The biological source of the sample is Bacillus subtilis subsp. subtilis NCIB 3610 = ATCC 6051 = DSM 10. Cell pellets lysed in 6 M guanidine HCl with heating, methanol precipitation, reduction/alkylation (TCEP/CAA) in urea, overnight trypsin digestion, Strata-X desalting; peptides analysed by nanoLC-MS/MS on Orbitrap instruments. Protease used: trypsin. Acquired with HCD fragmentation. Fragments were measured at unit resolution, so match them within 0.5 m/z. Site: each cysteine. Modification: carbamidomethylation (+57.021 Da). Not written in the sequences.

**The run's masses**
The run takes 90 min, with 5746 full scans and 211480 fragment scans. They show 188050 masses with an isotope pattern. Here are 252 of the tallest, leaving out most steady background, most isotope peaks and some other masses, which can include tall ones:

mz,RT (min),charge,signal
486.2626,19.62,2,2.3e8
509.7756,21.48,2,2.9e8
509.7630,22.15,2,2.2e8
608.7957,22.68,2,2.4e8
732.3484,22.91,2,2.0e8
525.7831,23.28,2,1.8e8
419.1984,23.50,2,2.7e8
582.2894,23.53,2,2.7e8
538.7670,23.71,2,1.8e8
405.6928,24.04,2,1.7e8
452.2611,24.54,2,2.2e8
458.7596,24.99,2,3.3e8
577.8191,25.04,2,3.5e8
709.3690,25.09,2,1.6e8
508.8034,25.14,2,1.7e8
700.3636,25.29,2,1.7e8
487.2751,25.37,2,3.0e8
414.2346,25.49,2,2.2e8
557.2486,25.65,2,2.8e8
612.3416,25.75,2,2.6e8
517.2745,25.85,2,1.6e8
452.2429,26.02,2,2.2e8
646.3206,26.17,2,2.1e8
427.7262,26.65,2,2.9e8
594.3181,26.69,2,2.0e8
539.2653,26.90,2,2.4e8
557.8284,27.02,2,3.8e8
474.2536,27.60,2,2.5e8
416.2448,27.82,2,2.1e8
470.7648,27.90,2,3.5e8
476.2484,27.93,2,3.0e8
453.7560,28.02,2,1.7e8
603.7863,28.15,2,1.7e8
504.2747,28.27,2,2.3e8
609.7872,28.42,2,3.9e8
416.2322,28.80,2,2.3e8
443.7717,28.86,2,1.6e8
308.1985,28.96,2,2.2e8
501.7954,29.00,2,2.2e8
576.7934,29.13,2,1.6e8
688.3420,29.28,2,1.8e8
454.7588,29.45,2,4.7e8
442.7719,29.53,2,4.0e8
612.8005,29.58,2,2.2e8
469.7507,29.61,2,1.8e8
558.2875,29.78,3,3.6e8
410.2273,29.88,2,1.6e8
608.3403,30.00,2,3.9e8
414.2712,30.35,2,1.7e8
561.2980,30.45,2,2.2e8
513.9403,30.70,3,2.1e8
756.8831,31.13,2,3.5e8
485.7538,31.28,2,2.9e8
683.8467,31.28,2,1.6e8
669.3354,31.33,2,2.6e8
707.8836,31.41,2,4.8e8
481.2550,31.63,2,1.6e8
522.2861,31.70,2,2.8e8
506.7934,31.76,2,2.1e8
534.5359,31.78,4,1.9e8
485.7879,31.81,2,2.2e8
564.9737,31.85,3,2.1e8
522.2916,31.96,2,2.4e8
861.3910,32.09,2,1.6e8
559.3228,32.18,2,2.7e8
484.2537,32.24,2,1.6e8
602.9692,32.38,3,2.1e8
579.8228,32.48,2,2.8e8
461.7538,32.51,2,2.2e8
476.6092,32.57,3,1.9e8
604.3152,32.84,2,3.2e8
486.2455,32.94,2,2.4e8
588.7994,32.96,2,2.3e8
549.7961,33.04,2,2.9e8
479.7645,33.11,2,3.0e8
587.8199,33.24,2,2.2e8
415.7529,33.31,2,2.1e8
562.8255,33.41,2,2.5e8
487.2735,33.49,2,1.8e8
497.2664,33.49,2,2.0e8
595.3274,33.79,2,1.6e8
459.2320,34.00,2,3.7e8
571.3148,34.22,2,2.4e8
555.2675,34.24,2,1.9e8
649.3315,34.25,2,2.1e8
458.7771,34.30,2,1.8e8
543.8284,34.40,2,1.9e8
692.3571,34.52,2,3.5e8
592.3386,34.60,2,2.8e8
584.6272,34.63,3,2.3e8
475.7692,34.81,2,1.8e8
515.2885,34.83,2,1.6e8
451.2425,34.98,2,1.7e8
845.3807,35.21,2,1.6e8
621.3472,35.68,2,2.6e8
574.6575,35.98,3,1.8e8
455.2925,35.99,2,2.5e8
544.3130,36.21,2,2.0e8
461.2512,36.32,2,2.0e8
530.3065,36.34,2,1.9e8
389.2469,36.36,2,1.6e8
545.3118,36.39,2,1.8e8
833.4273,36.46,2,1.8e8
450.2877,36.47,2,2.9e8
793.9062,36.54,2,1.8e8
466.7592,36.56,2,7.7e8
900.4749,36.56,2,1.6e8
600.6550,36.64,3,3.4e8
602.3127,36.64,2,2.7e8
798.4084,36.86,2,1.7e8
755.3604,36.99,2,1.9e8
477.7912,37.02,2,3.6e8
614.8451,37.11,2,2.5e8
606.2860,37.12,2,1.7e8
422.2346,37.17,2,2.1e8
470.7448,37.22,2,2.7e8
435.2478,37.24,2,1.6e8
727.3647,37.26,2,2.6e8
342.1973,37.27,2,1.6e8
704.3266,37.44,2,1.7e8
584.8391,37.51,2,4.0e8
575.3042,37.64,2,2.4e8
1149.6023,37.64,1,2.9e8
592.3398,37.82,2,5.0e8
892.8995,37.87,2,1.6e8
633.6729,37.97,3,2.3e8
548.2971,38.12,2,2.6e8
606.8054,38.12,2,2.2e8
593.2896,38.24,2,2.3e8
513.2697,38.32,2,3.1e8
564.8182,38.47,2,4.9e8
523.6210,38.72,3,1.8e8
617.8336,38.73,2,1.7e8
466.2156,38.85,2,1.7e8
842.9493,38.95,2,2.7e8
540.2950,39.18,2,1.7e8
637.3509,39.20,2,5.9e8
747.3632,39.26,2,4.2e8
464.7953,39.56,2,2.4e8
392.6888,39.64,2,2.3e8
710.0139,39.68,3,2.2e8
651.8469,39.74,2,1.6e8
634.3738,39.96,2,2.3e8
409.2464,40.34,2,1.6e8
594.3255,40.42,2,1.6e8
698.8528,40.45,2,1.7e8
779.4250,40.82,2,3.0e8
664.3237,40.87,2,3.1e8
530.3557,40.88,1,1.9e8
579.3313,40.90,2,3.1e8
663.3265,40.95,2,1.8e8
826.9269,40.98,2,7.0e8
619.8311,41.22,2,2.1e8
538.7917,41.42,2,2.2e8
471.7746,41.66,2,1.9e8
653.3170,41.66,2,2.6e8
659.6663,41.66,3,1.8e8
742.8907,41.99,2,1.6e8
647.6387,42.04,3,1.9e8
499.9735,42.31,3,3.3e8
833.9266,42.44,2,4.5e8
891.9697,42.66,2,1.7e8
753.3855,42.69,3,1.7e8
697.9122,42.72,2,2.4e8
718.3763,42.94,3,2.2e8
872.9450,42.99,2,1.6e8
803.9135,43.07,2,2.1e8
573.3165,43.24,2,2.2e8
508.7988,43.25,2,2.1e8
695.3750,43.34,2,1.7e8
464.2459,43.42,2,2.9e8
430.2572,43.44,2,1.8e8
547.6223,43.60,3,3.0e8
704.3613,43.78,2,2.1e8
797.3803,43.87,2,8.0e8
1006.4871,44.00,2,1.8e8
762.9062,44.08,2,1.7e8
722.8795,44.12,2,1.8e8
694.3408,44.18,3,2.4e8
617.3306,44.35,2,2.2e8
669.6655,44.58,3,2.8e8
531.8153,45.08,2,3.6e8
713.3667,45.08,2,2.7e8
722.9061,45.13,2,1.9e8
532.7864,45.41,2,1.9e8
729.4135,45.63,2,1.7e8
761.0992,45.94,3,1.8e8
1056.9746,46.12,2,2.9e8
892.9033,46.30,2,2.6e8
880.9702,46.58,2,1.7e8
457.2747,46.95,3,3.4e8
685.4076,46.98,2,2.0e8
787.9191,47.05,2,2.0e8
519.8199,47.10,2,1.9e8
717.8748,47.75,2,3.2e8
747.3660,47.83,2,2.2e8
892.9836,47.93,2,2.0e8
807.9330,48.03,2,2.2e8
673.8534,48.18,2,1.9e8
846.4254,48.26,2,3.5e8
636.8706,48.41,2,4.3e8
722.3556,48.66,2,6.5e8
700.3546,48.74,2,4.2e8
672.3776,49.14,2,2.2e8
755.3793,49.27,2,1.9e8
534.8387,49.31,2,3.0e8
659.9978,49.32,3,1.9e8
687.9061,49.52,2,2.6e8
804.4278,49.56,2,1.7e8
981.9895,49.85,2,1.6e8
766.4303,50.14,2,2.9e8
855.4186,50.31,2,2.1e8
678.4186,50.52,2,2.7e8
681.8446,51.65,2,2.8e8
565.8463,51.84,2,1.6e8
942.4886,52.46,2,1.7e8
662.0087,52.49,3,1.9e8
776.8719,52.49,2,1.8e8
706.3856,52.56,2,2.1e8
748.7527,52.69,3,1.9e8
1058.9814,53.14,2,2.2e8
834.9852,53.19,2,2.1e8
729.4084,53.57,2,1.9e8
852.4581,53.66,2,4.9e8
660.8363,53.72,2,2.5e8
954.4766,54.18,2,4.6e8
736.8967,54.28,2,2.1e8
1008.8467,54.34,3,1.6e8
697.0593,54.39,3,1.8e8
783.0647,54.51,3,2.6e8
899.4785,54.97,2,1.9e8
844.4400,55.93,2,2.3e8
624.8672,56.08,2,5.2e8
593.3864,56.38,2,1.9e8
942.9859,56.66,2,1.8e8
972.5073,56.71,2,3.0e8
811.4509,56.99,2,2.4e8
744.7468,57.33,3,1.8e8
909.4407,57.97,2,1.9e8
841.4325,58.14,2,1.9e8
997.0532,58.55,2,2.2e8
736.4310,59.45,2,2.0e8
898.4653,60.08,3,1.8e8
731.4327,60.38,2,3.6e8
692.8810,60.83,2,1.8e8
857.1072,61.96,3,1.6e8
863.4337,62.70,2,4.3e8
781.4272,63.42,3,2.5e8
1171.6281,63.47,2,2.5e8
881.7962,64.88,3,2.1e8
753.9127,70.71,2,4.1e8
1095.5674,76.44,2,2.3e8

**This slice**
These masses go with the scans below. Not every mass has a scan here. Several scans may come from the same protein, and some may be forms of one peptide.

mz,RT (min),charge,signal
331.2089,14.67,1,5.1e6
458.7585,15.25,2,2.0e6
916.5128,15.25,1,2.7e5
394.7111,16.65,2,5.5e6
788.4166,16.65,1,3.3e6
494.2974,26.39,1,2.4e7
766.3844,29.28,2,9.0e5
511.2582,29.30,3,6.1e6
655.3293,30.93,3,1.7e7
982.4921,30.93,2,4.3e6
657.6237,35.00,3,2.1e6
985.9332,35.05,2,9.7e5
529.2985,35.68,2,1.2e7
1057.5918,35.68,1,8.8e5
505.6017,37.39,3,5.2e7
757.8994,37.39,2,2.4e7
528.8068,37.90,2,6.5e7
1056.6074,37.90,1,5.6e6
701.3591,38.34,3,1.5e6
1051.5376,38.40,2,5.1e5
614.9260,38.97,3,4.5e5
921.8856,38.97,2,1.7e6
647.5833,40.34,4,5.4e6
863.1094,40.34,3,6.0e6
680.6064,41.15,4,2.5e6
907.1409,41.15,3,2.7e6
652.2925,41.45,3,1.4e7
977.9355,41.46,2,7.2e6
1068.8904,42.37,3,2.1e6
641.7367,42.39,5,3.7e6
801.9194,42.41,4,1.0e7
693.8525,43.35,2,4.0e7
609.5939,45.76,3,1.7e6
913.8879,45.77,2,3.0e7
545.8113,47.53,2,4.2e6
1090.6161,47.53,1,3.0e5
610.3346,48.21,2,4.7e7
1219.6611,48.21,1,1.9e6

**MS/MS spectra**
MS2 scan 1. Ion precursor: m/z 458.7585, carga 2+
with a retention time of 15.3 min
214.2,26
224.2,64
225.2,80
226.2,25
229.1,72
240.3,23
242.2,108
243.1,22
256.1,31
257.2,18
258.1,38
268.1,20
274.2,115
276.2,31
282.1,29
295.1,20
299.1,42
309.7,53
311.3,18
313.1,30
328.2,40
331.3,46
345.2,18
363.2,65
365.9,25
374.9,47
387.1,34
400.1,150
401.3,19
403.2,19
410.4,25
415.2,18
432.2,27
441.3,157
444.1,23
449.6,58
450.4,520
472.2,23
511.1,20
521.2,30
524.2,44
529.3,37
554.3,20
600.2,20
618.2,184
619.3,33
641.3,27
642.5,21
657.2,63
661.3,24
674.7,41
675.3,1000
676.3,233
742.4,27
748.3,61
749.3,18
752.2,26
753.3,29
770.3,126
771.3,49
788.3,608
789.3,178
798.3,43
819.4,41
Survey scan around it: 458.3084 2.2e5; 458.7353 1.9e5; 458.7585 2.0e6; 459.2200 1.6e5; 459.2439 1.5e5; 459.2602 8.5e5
Candidate: KLGPASSEK
Match confidence: 0.99
Could also be: none
Peak assignments: 276.2 = y2; 363.2 = y3; 521.2 = y5; 618.2 = y6; 675.3 = y7; 788.3 = y8; 242.2 = b2; 299.1 = b3; 554.3 = b6; 641.3 = b7; 770.3 = b8; 258.1 = y2-H2O; 432.2 = y4-H2O; 657.2 = y7-H2O; 224.2 = b2-H2O; 225.2 = b2-NH3; 282.1 = b3-NH3; 753.3 = b8-NH3; 214.2 = a2; 619.3 = y6 M+1; 676.3 = y7 M+1; 789.3 = y8 M+1

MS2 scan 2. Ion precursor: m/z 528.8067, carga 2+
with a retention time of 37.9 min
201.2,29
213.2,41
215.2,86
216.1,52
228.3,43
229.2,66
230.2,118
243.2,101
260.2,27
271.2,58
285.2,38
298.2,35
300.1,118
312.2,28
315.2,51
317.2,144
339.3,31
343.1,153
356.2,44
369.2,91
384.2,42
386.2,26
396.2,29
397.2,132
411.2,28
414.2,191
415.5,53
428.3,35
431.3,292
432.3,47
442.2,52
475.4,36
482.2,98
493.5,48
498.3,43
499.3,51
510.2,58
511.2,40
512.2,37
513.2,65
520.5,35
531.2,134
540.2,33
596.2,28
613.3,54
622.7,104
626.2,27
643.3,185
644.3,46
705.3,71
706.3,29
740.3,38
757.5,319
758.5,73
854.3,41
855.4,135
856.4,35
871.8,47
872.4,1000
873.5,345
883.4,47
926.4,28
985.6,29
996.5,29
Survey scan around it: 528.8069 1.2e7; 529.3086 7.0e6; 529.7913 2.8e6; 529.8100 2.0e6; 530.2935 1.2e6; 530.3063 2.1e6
Candidate: ALDNIVNGIK
Match confidence: 0.99
Could also be: none
Peak assignments: 260.2 = y2; 317.2 = y3; 431.3 = y4; 643.3 = y6; 757.5 = y7; 872.4 = y8; 985.6 = y9; 300.1 = b3; 740.3 = b7; 243.2 = y2-NH3; 513.2 = y5-NH3; 855.4 = y8-NH3; 396.2 = b4-H2O; 397.2 = b4-NH3; 510.2 = b5-NH3; 386.2 = a4; 499.3 = a5; 414.2 = b4 or y4-NH3; 432.3 = y4 M+1; 644.3 = y6 M+1; 758.5 = y7 M+1; 856.4 = y8-NH3 M+1; 873.5 = y8 M+1

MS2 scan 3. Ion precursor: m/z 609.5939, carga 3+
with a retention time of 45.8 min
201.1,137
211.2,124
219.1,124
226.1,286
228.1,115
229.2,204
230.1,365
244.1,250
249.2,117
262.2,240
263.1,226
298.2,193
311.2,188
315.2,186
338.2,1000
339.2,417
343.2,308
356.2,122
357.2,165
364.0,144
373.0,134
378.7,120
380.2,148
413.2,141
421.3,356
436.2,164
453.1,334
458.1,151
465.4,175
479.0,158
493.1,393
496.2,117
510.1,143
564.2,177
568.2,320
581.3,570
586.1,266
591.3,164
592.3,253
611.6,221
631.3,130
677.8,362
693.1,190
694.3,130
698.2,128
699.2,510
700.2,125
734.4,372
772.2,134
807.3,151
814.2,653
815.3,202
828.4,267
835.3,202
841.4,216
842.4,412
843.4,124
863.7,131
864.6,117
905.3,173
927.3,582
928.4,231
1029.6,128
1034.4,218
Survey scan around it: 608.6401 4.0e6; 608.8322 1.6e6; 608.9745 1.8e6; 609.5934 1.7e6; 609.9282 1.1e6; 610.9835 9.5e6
Candidate: NDIDQWQLDMDDYR
Match confidence: 0.99
Could also be: none
Peak assignments: 338.2 = y2; 453.1 = y3; 568.2 = y4; 699.2 = y5; 814.2 = y6; 927.3 = y7; 230.1 = b2; 343.2 = b3; 458.1 = b4; 586.1 = b5; 772.2 = b6; 436.2 = y3-NH3; 700.2 = y5 M+1; 815.3 = y6 M+1; 928.4 = y7 M+1

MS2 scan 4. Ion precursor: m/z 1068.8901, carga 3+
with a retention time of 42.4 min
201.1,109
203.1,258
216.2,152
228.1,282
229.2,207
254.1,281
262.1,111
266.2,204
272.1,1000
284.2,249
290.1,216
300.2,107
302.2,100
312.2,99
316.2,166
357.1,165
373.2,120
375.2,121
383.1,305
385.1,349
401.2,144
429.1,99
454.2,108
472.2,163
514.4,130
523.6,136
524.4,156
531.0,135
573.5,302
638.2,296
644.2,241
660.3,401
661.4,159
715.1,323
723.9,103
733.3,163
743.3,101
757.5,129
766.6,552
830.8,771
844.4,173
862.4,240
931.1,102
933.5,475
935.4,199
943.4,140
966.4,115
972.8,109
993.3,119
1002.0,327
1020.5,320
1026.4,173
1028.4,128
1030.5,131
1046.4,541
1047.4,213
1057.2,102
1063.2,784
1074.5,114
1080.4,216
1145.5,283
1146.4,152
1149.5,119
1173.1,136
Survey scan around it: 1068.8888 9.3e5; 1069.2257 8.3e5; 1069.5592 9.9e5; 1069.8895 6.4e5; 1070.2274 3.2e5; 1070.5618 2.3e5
Candidate: TTSISKDEAIVEATVKPVDASSLSDRIEDK
Match confidence: 0.99
Could also be: none
Peak assignments: 262.1 = y2; 660.3 = y5; 1149.5 = y10; 766.6 = y14^2; 830.8 = y15^2; 1030.5 = y19^2; 1080.4 = y20^2; 972.8 = y27^3; 203.1 = b2; 290.1 = b3; 733.3 = b7; 933.5 = b9; 1046.4 = b10; 1145.5 = b11; 573.5 = b11^2; 723.9 = b14^2; 993.3 = b19^2; 715.1 = b21^3; 1020.5 = b29^3; 373.2 = y3-H2O; 272.1 = b3-H2O; 385.1 = b4-H2O; 472.2 = b5-H2O; 375.2 = a4; 844.4 = y7-H2O or b8-H2O; 862.4 = y7 or b8; 1028.4 = b20^2 or b10-H2O; 661.4 = y5 M+1; 1047.4 = b10 M+1; 1146.4 = b11 M+1

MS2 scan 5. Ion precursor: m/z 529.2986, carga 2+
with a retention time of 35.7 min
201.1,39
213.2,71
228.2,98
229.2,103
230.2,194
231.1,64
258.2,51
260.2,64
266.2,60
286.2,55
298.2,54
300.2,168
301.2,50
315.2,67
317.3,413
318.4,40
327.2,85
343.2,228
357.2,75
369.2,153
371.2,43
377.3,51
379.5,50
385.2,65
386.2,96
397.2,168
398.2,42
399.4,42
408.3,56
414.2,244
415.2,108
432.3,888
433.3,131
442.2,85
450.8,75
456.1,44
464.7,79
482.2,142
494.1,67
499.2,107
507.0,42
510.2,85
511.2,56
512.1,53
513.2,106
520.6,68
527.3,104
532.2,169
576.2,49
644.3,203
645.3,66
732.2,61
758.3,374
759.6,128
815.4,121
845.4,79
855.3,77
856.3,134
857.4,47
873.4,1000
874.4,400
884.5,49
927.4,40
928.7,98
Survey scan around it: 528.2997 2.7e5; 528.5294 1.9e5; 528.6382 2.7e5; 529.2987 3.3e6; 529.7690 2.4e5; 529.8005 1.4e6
Compared with scan 2, this peptide measures about 0.98 Da heavier. Recurring here: that scan's b3, y2 and y3.
Candidate: ALDNIVN(deam)GIK
Match confidence: 0.98
Could also be: none
Peak assignments: 260.2 = y2; 317.3 = y3; 432.3 = y4; 644.3 = y6; 758.3 = y7; 873.4 = y8; 300.2 = b3; 414.2 = b4; 527.3 = b5; 397.2 = b4-NH3; 510.2 = b5-NH3; 386.2 = a4; 398.2 = b4-NH3 M+1; 433.3 = y4 M+1; 645.3 = y6 M+1; 874.4 = y8 M+1

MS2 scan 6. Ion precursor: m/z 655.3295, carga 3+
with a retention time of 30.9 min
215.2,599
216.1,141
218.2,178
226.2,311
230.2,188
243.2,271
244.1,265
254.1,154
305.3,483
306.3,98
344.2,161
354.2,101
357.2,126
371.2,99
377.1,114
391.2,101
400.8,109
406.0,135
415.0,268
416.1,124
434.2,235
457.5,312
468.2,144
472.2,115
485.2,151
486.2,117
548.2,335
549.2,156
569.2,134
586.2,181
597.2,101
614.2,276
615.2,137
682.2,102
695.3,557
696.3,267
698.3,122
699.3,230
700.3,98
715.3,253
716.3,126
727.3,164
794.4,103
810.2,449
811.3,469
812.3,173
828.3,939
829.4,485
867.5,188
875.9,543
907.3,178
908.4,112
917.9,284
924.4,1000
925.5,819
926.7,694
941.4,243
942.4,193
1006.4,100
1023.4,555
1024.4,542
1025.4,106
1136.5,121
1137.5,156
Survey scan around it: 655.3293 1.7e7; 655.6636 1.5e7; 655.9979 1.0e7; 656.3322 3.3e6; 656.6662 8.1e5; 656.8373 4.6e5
Candidate: ITGANKNEIVNDFNESAK
Match confidence: 0.99
Could also be: none
Peak assignments: 218.2 = y2; 305.3 = y3; 434.2 = y4; 548.2 = y5; 695.3 = y6; 810.2 = y7; 924.4 = y8; 1023.4 = y9; 1136.5 = y10; 811.3 = y14^2; 215.2 = b2; 699.3 = b7; 828.3 = b8; 415.0 = b8^2; 941.4 = b9; 907.3 = y8-NH3; 254.1 = b3-H2O; 549.2 = y5 M+1; 696.3 = y6 M+1; 700.3 = b7 M+1; 829.4 = b8 M+1; 908.4 = y8-NH3 M+1

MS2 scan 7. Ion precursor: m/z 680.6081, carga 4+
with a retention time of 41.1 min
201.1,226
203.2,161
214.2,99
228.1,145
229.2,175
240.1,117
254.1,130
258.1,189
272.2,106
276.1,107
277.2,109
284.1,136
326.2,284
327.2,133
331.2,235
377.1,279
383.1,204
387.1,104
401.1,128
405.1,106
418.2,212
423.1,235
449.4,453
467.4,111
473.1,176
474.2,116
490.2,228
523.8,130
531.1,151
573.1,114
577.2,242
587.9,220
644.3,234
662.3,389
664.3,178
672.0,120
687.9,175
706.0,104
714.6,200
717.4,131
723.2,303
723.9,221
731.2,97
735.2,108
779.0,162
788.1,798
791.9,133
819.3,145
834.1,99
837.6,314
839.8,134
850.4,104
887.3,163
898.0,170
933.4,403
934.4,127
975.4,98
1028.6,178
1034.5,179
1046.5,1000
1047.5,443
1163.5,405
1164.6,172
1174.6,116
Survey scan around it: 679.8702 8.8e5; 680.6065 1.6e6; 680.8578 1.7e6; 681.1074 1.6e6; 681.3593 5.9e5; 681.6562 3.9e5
Against scan 4, this peptide measures about 485.25 Da lighter. The peaks in common include scan 4's b9. Shifted by that mass, divided by the ion's charge: scan 4's y10 to 664.3 (y6 here), y15^2 to 587.9 (y11^2 here), y19^2 to 788.1 (y15^2 here).
Candidate: TTSISKDEAIVEATVKPVDASSLSDR
Match confidence: 0.99
Could also be: none
Peak assignments: 377.1 = y3; 577.2 = y5; 664.3 = y6; 735.2 = y7; 850.4 = y8; 1174.6 = y11; 587.9 = y11^2; 687.9 = y13^2; 723.2 = y14^2; 788.1 = y15^2; 933.4 = b9; 467.4 = b9^2; 272.2 = b3-H2O or y2-H2O; 490.2 = y4 or b5; 523.8 = b10^2 or y10^2; 837.6 = b16^2 or y16^2; 1028.6 = b20^2 or b10-H2O; 1046.5 = y10 or b10; 1163.5 = b23-H2O^2 or b23-NH3^2; 934.4 = b9 M+1

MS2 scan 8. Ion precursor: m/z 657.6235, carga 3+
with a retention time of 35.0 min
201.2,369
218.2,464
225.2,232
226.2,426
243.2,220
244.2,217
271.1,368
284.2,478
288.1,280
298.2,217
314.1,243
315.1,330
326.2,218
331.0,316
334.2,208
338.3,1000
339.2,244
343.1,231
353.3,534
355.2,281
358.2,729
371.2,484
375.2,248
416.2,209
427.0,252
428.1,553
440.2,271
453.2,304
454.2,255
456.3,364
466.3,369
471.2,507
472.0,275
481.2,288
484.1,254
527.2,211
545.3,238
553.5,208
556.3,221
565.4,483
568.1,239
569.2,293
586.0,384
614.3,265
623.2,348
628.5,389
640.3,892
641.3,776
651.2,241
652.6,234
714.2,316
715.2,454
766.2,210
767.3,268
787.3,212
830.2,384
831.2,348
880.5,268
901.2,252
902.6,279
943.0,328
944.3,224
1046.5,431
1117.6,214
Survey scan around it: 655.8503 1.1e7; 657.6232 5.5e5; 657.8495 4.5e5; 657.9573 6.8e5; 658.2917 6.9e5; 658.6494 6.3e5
Against scan 3, the neutral mass is about 144.09 Da heavier. Recurring here: scan 3's y2, y3 and y4.
Candidate: KNDIDQWQLDM(ox)DDYR
Match confidence: 0.99
Could also be: none
Peak assignments: 338.3 = y2; 453.2 = y3; 568.1 = y4; 715.2 = y5; 830.2 = y6; 243.2 = b2; 471.2 = b4; 714.2 = b6; 527.2 = y8-H2O^2; 225.2 = b2-H2O; 569.2 = b5-NH3

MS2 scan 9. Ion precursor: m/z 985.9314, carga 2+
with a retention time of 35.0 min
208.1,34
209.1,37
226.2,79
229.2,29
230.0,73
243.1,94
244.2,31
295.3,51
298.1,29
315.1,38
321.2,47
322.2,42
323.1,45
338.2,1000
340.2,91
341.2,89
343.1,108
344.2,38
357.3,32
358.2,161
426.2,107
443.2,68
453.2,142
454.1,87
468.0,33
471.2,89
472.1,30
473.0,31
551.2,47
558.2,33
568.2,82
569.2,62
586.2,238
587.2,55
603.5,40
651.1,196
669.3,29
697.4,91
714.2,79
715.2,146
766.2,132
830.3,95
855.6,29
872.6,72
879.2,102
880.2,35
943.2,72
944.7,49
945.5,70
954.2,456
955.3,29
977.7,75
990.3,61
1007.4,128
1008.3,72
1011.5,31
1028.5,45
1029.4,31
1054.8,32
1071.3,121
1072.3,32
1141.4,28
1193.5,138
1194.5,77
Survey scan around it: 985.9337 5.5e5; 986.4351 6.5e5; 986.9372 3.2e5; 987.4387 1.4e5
Same neutral mass as scan 8, in a different charge state and at about the same time. Recurring here: scan 8's b2, b4, y2, y5 and y6.
Candidate: KNDIDQWQLDM(ox)DDYR
Match confidence: 0.99
Could also be: none
Peak assignments: 338.2 = y2; 715.2 = y5; 830.3 = y6; 1071.3 = y8; 243.1 = b2; 358.2 = b3; 471.2 = b4; 586.2 = b5; 1028.5 = b8; 1141.4 = b9; 321.2 = y2-NH3; 551.2 = y4-NH3; 226.2 = b2-NH3; 340.2 = b3-H2O; 697.4 = b6-NH3; 1011.5 = b8-NH3; 443.2 = a4; 558.2 = a5; 453.2 = y3 or b4-H2O; 568.2 = y4 or b5-H2O; 472.1 = b4 M+1; 587.2 = b5 M+1; 1029.4 = b8 M+1; 1072.3 = y8 M+1

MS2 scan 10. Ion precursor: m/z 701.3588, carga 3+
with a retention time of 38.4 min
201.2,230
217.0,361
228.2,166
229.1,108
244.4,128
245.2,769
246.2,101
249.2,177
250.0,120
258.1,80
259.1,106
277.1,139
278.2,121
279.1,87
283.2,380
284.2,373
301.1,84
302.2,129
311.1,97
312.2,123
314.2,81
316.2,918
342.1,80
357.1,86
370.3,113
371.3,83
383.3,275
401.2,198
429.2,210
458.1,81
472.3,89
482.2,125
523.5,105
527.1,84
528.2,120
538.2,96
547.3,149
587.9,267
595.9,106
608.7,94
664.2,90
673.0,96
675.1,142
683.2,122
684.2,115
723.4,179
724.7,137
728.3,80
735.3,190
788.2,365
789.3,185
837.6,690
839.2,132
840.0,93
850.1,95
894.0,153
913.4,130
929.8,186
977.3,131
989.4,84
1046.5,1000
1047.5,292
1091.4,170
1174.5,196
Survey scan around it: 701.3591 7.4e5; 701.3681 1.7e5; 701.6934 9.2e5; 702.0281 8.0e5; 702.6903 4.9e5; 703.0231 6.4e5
Relative to scan 7, this peptide measures about 617.35 Da lighter. Recurring here: scan 7's y6, y7, y11, y11^2, y14^2 and y15^2. Shifted by that mass: scan 7's b9 to 316.2 (b3 here).
Candidate: DEAIVEATVKPVDASSLSDR
Match confidence: 0.99
Could also be: none
Peak assignments: 664.2 = y6; 735.3 = y7; 1046.5 = y10; 1174.5 = y11; 587.9 = y11^2; 723.4 = y14^2; 788.2 = y15^2; 837.6 = y16^2; 894.0 = y17^2; 929.8 = y18^2; 245.2 = b2; 316.2 = b3; 429.2 = b4; 528.2 = b5; 728.3 = b7; 217.0 = a2; 401.2 = a4; 1047.5 = y10 M+1

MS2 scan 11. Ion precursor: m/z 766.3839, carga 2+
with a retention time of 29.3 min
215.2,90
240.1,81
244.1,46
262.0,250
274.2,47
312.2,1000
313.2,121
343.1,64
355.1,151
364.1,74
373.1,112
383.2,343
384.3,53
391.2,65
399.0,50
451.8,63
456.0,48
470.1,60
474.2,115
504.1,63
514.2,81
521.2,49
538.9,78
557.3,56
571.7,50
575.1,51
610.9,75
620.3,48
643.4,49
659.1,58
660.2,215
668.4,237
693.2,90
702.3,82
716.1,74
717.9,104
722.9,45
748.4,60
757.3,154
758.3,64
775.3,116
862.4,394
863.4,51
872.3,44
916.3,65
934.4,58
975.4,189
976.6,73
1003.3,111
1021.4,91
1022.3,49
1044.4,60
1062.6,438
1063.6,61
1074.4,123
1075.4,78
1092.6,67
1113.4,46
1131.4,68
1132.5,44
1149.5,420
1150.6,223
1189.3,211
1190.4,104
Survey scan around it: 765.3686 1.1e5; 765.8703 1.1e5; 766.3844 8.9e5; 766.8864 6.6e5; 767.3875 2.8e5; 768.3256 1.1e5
Against scan 4, the neutral mass is about 1672.90 Da lighter. Recurring here: that scan's y2, y5 and y10.
Candidate: PVDASSLSDRIEDK
Match confidence: 0.99
Could also be: none
Peak assignments: 262.0 = y2; 391.2 = y3; 504.1 = y4; 660.2 = y5; 775.3 = y6; 862.4 = y7; 975.4 = y8; 1062.6 = y9; 1149.5 = y10; 610.9 = y11^2; 668.4 = y12^2; 717.9 = y13^2; 312.2 = b3; 383.2 = b4; 470.1 = b5; 557.3 = b6; 872.3 = b9; 693.2 = b13^2; 244.1 = y2-H2O; 373.1 = y3-H2O; 643.4 = y5-NH3; 1044.4 = y9-H2O; 1131.4 = y10-H2O; 355.1 = a4; 384.3 = b4 M+1; 863.4 = y7 M+1; 976.6 = y8 M+1; 1063.6 = y9 M+1; 1150.6 = y10 M+1

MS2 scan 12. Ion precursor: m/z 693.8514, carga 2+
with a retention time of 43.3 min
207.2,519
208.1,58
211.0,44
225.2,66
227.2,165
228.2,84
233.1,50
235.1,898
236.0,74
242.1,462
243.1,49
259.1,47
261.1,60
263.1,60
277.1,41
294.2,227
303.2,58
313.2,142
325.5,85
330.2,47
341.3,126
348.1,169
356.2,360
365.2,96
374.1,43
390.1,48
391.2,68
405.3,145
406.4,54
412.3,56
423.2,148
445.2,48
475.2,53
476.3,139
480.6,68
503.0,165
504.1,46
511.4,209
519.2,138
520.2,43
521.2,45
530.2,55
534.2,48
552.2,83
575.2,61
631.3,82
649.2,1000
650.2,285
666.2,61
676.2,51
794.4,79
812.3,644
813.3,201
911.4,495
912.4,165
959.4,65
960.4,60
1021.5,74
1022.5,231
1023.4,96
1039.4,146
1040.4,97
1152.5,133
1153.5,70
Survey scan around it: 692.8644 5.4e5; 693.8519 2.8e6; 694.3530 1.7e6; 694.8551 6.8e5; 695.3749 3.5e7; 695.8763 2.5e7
Candidate: YALQVYPEEFK
Match confidence: 0.99
Could also be: none
Peak assignments: 294.2 = y2; 423.2 = y3; 552.2 = y4; 649.2 = y5; 812.3 = y6; 911.4 = y7; 1039.4 = y8; 1152.5 = y9; 235.1 = b2; 348.1 = b3; 476.3 = b4; 575.2 = b5; 277.1 = y2-NH3; 405.3 = y3-H2O; 534.2 = y4-H2O; 631.3 = y5-H2O; 794.4 = y6-H2O; 1021.5 = y8-H2O; 1022.5 = y8-NH3; 511.4 = y8-H2O^2; 330.2 = b3-H2O; 207.2 = a2; 406.4 = y3-H2O M+1; 650.2 = y5 M+1; 813.3 = y6 M+1; 912.4 = y7 M+1; 1023.4 = y8-NH3 M+1; 1040.4 = y8 M+1; 1153.5 = y9 M+1

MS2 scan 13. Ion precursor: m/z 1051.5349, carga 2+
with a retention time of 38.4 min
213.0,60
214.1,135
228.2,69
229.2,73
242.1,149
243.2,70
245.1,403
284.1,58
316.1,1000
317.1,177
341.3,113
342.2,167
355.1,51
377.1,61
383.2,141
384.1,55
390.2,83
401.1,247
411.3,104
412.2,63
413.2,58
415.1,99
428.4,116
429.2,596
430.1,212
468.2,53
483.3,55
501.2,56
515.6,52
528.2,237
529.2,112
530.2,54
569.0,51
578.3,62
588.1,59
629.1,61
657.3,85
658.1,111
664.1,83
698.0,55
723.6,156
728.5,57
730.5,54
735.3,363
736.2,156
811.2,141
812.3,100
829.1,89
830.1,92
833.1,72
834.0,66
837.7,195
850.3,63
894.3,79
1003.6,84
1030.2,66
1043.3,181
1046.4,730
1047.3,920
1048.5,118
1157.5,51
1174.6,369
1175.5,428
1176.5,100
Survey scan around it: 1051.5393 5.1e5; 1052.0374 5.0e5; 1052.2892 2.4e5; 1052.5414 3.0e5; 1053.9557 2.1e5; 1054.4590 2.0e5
Same neutral mass as scan 10, in a different charge state and at about the same time. Shared peaks include that scan's b5, b7, y6, y7, y10, y11, y14^2 and y16^2.
Candidate: DEAIVEATVKPVDASSLSDR
Match confidence: 0.99
Could also be: none
Peak assignments: 377.1 = y3; 664.1 = y6; 735.3 = y7; 850.3 = y8; 1046.4 = y10; 1174.6 = y11; 723.6 = y14^2; 837.7 = y16^2; 245.1 = b2; 316.1 = b3; 429.2 = b4; 528.2 = b5; 657.3 = b6; 728.5 = b7; 1157.5 = y11-NH3; 411.3 = b4-H2O; 811.2 = b8-H2O; 401.1 = a4; 430.1 = b4 M+1; 529.2 = b5 M+1; 736.2 = y7 M+1

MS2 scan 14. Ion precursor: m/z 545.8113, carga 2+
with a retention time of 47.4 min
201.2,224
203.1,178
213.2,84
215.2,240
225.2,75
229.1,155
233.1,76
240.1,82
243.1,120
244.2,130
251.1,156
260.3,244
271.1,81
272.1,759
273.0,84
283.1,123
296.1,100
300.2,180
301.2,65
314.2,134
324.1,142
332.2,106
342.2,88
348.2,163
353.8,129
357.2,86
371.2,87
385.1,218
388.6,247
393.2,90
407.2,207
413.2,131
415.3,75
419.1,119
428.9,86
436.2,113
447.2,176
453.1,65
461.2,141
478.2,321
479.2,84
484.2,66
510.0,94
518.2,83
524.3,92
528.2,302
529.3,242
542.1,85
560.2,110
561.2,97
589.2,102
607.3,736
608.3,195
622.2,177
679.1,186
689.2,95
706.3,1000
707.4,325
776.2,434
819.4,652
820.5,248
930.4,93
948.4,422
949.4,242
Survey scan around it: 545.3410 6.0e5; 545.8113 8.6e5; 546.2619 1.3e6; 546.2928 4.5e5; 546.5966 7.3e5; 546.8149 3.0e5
Candidate: AAELVEAFIK
Match confidence: 0.99
Could also be: none
Peak assignments: 407.2 = y3; 478.2 = y4; 607.3 = y5; 706.3 = y6; 353.8 = y6^2; 819.4 = y7; 948.4 = y8; 272.1 = b3; 385.1 = b4; 484.2 = b5; 243.1 = y2-NH3; 461.2 = y4-NH3; 930.4 = y8-H2O; 357.2 = a4; 479.2 = y4 M+1; 608.3 = y5 M+1; 707.4 = y6 M+1; 820.5 = y7 M+1; 949.4 = y8 M+1

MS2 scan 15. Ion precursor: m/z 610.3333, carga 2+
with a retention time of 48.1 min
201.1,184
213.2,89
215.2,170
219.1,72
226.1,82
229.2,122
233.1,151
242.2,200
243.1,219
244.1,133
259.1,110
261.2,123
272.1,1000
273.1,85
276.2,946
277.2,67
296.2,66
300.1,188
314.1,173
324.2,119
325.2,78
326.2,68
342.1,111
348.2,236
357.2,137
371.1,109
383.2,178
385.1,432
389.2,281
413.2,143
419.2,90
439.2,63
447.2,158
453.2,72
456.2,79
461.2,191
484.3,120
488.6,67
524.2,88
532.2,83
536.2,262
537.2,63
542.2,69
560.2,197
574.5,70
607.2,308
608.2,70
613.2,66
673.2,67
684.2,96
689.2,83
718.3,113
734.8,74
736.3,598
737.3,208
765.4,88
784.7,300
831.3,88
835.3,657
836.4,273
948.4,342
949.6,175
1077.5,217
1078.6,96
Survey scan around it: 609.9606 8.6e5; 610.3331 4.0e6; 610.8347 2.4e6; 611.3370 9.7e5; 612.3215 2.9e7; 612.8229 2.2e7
Relative to scan 14, the neutral mass is about 129.04 Da heavier. The peaks in common include scan 14's b3, b4 and b5. Moved by the same mass: that scan's y3 to 536.2 (y4 here), y4 to 607.2 (y5 here), y5 to 736.3 (y6 here), y6 to 835.3 (y7 here), y7 to 948.4 (y8 here).
Candidate: AAELVEAFIKE
Match confidence: 0.99
Could also be: none
Peak assignments: 276.2 = y2; 389.2 = y3; 536.2 = y4; 607.2 = y5; 736.3 = y6; 835.3 = y7; 948.4 = y8; 1077.5 = y9; 272.1 = b3; 385.1 = b4; 484.3 = b5; 613.2 = b6; 684.2 = b7; 831.3 = b8; 718.3 = y6-H2O; 357.2 = a4; 456.2 = a5; 537.2 = y4 M+1; 608.2 = y5 M+1; 737.3 = y6 M+1; 836.4 = y7 M+1; 949.6 = y8 M+1; 1078.6 = y9 M+1

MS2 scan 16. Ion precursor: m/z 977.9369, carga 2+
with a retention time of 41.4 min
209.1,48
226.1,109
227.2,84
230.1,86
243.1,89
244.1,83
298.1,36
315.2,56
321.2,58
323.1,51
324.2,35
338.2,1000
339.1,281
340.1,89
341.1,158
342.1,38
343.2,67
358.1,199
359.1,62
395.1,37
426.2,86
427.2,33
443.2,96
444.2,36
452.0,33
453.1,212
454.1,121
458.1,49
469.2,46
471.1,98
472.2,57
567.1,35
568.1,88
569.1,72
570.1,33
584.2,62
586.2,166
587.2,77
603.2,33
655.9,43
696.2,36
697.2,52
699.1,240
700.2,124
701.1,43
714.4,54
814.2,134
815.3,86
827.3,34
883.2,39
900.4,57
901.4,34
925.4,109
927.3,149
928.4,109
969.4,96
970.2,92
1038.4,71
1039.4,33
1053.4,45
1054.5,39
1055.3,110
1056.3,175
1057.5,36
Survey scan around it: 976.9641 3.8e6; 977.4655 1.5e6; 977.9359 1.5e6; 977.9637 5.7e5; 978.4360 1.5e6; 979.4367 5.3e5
Compared with scan 9, the neutral mass is about 15.99 Da lighter. Recurring here: scan 9's b2, b3, b4, b5 and y2. Shifted by that mass: scan 9's y5 to 699.1, y6 to 814.2, y8 to 1055.3.
Candidate: KNDIDQWQLDMDDYR
Match confidence: 0.99
Could also be: none
Peak assignments: 338.2 = y2; 568.1 = y4; 699.1 = y5; 814.2 = y6; 927.3 = y7; 1055.3 = y8; 243.1 = b2; 358.1 = b3; 471.1 = b4; 586.2 = b5; 714.4 = b6; 900.4 = b7; 1038.4 = y8-NH3; 226.1 = b2-NH3; 341.1 = b3-NH3; 696.2 = b6-H2O; 697.2 = b6-NH3; 443.2 = a4; 453.1 = y3 or b4-H2O; 359.1 = b3 M+1; 587.2 = b5 M+1; 700.2 = y5 M+1; 815.3 = y6 M+1; 901.4 = b7 M+1; 928.4 = y7 M+1; 1039.4 = y8-NH3 M+1

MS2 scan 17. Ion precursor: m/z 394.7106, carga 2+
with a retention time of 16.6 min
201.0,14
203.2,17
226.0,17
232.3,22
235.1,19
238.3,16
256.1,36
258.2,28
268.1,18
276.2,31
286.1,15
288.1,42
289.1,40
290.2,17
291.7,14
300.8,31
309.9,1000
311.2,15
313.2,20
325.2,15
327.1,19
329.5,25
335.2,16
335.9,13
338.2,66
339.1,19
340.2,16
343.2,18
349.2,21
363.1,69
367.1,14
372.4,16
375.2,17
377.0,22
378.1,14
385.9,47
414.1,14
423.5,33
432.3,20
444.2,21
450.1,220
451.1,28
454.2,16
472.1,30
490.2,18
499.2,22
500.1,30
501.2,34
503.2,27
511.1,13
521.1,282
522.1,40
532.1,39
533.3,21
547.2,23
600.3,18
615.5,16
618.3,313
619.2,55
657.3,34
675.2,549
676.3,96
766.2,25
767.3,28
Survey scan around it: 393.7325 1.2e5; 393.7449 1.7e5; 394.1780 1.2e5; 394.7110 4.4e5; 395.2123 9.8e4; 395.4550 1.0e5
Relative to scan 1, this peptide measures about 128.10 Da lighter. The peaks in common include scan 1's y3, y5, y6 and y7.
Candidate: LGPASSEK
Match confidence: 0.99
Could also be: none
Peak assignments: 363.1 = y3; 450.1 = y4; 521.1 = y5; 618.3 = y6; 309.9 = y6^2; 675.2 = y7; 258.2 = y2-H2O; 503.2 = y5-H2O; 657.3 = y7-H2O; 451.1 = y4 M+1; 522.1 = y5 M+1; 619.2 = y6 M+1; 676.3 = y7 M+1

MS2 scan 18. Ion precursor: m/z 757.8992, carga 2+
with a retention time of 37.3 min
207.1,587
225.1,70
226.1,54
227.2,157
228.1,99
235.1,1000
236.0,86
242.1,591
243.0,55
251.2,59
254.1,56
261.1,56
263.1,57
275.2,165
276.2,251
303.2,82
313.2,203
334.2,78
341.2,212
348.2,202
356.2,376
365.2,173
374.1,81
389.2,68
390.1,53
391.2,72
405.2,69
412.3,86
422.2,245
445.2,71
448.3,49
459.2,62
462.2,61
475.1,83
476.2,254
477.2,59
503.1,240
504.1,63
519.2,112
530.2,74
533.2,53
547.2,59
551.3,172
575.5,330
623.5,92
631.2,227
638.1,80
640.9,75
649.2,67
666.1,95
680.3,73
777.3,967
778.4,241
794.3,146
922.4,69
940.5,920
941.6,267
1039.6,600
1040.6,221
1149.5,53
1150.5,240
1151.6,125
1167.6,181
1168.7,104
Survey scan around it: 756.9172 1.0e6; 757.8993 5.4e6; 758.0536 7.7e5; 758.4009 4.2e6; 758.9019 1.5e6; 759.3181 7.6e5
Against scan 12, this peptide measures about 128.10 Da heavier. The peaks in common include scan 12's b2, b3 and b4. Moved by the same mass: that scan's y2 to 422.2 (y3 here), y3 to 551.3 (y4 here), y4 to 680.3 (y5 here), y5 to 777.3 (y6 here), y6 to 940.5 (y7 here).
Candidate: YALQVYPEEFKK
Match confidence: 0.99
Could also be: none
Peak assignments: 275.2 = y2; 422.2 = y3; 551.3 = y4; 680.3 = y5; 777.3 = y6; 389.2 = y6^2; 940.5 = y7; 1039.6 = y8; 1167.6 = y9; 640.9 = y10^2; 235.1 = b2; 348.2 = b3; 476.2 = b4; 405.2 = y3-NH3; 533.2 = y4-H2O; 922.4 = y7-H2O; 1149.5 = y9-H2O; 1150.5 = y9-NH3; 459.2 = b4-NH3; 207.1 = a2; 448.3 = a4; 575.5 = y9-H2O^2 or b5; 477.2 = b4 M+1; 778.4 = y6 M+1; 941.6 = y7 M+1; 1040.6 = y8 M+1; 1151.6 = y9-NH3 M+1; 1168.7 = y9 M+1

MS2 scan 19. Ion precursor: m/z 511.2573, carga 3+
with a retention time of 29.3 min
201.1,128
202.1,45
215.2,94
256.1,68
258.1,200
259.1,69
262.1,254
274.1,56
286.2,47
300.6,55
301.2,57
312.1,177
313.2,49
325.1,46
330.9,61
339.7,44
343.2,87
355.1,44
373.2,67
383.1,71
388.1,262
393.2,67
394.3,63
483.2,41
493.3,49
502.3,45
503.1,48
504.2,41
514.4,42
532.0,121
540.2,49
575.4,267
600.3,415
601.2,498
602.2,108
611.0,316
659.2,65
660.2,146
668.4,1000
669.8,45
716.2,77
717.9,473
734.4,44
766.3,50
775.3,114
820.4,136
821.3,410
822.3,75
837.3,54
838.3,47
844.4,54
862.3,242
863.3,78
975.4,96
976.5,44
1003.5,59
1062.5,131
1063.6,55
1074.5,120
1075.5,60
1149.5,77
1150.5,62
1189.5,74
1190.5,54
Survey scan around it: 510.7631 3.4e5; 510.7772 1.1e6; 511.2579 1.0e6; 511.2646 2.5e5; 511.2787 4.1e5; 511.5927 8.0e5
Same neutral mass as scan 11, in a different charge state and at about the same time. The peaks in common include that scan's y6, y7, y8, y9, y10, y11^2, y12^2 and y13^2.
Candidate: PVDASSLSDRIEDK
Match confidence: 0.99
Could also be: none
Peak assignments: 262.1 = y2; 660.2 = y5; 775.3 = y6; 388.1 = y6^2; 862.3 = y7; 975.4 = y8; 1062.5 = y9; 532.0 = y9^2; 1149.5 = y10; 575.4 = y10^2; 611.0 = y11^2; 668.4 = y12^2; 717.9 = y13^2; 312.1 = b3; 383.1 = b4; 373.2 = y3-H2O; 863.3 = y7 M+1; 976.5 = y8 M+1; 1063.6 = y9 M+1; 1150.5 = y10 M+1

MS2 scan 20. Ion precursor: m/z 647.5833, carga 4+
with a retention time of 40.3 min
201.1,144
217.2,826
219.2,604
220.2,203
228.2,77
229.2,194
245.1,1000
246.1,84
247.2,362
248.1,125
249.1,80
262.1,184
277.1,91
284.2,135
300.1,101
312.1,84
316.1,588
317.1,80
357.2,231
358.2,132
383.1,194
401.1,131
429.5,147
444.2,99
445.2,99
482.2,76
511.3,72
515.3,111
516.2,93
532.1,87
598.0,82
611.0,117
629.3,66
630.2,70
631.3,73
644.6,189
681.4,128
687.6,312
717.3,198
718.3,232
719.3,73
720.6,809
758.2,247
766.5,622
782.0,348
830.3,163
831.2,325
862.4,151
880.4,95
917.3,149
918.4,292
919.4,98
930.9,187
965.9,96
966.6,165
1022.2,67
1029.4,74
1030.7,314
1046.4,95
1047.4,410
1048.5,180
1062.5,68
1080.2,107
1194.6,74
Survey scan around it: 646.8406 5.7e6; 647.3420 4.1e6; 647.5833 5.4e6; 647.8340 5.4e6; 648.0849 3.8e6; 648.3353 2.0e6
Relative to scan 13, this peptide measures about 485.25 Da heavier. The peaks in common include scan 13's b2 and b3. Moved by the same mass, divided by the ion's charge: scan 13's y3 to 862.4 (y7 here), y14^2 to 965.9 (y18^2 here), y16^2 to 1080.2 (y20^2 here).
Candidate: DEAIVEATVKPVDASSLSDRIEDK
Match confidence: 0.99
Could also be: none
Peak assignments: 262.1 = y2; 862.4 = y7; 1062.5 = y9; 532.1 = y9^2; 611.0 = y11^2; 718.3 = y13^2; 766.5 = y14^2; 830.3 = y15^2; 880.4 = y16^2; 930.9 = y17^2; 965.9 = y18^2; 644.6 = y18^3; 1030.7 = y19^2; 687.6 = y19^3; 1080.2 = y20^2; 782.0 = y22^3; 245.1 = b2; 316.1 = b3; 217.2 = a2; 629.3 = a6

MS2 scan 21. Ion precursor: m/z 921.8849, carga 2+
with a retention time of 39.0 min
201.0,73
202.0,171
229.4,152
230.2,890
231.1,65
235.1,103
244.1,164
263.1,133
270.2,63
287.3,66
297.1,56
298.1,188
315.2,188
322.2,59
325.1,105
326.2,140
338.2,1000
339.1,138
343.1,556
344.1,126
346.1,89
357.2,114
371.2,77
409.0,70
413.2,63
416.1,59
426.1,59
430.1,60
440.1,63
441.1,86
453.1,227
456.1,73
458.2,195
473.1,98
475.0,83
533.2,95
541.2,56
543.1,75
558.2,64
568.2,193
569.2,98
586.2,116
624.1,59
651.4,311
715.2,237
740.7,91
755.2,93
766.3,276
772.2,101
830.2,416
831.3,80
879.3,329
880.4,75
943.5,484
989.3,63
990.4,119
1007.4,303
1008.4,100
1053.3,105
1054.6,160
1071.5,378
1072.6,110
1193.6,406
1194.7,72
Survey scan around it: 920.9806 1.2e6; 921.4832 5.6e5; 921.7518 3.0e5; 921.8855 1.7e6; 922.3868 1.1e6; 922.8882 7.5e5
Against scan 3, this peptide measures about 16.00 Da heavier. Shared peaks include that scan's b2, b3, b4, b5, b6, y2 and y3. Moved by the same mass: that scan's y5 to 715.2, y6 to 830.2, y7 to 943.5.
Candidate: NDIDQWQLDM(ox)DDYR
Match confidence: 0.99
Could also be: none
Peak assignments: 338.2 = y2; 453.1 = y3; 715.2 = y5; 830.2 = y6; 943.5 = y7; 1071.5 = y8; 230.2 = b2; 343.1 = b3; 458.2 = b4; 586.2 = b5; 772.2 = b6; 325.1 = b3-H2O; 326.2 = b3-NH3; 440.1 = b4-H2O; 441.1 = b4-NH3; 755.2 = b6-NH3; 202.0 = a2; 315.2 = a3; 430.1 = a4; 558.2 = a5; 568.2 = y4 or b5-H2O; 831.3 = y6 M+1; 1072.6 = y8 M+1

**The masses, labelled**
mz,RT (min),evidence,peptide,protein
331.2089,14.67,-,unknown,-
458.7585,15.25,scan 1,KLGPASSEK,ycdA
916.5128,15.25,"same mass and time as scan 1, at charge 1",KLGPASSEK,ycdA
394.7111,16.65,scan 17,LGPASSEK,ycdA
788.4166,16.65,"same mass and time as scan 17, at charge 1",LGPASSEK,ycdA
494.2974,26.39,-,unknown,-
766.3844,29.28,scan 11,PVDASSLSDRIEDK,ycdA
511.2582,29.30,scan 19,PVDASSLSDRIEDK,ycdA
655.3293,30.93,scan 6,ITGANKNEIVNDFNESAK,ycdA
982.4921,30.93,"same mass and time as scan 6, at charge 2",ITGANKNEIVNDFNESAK,ycdA
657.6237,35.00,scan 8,KNDIDQWQLDM(ox)DDYR,ycdA
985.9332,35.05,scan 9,KNDIDQWQLDM(ox)DDYR,ycdA
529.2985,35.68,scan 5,ALDNIVN(deam)GIK,ycdA
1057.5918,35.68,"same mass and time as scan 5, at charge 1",ALDNIVN(deam)GIK,ycdA
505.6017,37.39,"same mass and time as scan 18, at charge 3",YALQVYPEEFKK,ycdA
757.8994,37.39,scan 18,YALQVYPEEFKK,ycdA
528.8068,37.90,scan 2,ALDNIVNGIK,ycdA
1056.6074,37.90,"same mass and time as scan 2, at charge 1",ALDNIVNGIK,ycdA
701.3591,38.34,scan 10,DEAIVEATVKPVDASSLSDR,ycdA
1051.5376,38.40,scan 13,DEAIVEATVKPVDASSLSDR,ycdA
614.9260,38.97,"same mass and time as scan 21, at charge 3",NDIDQWQLDM(ox)DDYR,ycdA
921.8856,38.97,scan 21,NDIDQWQLDM(ox)DDYR,ycdA
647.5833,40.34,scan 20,DEAIVEATVKPVDASSLSDRIEDK,ycdA
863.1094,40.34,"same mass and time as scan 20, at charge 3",DEAIVEATVKPVDASSLSDRIEDK,ycdA
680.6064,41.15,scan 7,TTSISKDEAIVEATVKPVDASSLSDR,ycdA
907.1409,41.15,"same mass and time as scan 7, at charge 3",TTSISKDEAIVEATVKPVDASSLSDR,ycdA
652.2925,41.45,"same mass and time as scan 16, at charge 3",KNDIDQWQLDMDDYR,ycdA
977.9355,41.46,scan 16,KNDIDQWQLDMDDYR,ycdA
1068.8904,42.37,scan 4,TTSISKDEAIVEATVKPVDASSLSDRIEDK,ycdA
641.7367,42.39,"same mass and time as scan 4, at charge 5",TTSISKDEAIVEATVKPVDASSLSDRIEDK,ycdA
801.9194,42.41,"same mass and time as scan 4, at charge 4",TTSISKDEAIVEATVKPVDASSLSDRIEDK,ycdA
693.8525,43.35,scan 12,YALQVYPEEFK,ycdA
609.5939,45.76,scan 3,NDIDQWQLDMDDYR,ycdA
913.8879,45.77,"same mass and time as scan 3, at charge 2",NDIDQWQLDMDDYR,ycdA
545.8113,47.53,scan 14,AAELVEAFIK,ycdA
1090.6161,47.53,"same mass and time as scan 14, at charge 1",AAELVEAFIK,ycdA
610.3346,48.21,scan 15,AAELVEAFIKE,ycdA
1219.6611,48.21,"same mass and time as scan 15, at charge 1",AAELVEAFIKE,ycdA

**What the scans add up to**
- Scans 1, 2, 3, 4, 5, 6, 7, 8, 9, 10, 11, 12, 13, 14, 15, 16, 17, 18, 19, 20 and 21: 15 peptides of Uncharacterized lipoprotein YcdA (ycdA, O34538). These scans cover residues 197-214, 232-241, 254-283, 302-321 and 329-354 of its 354 residues.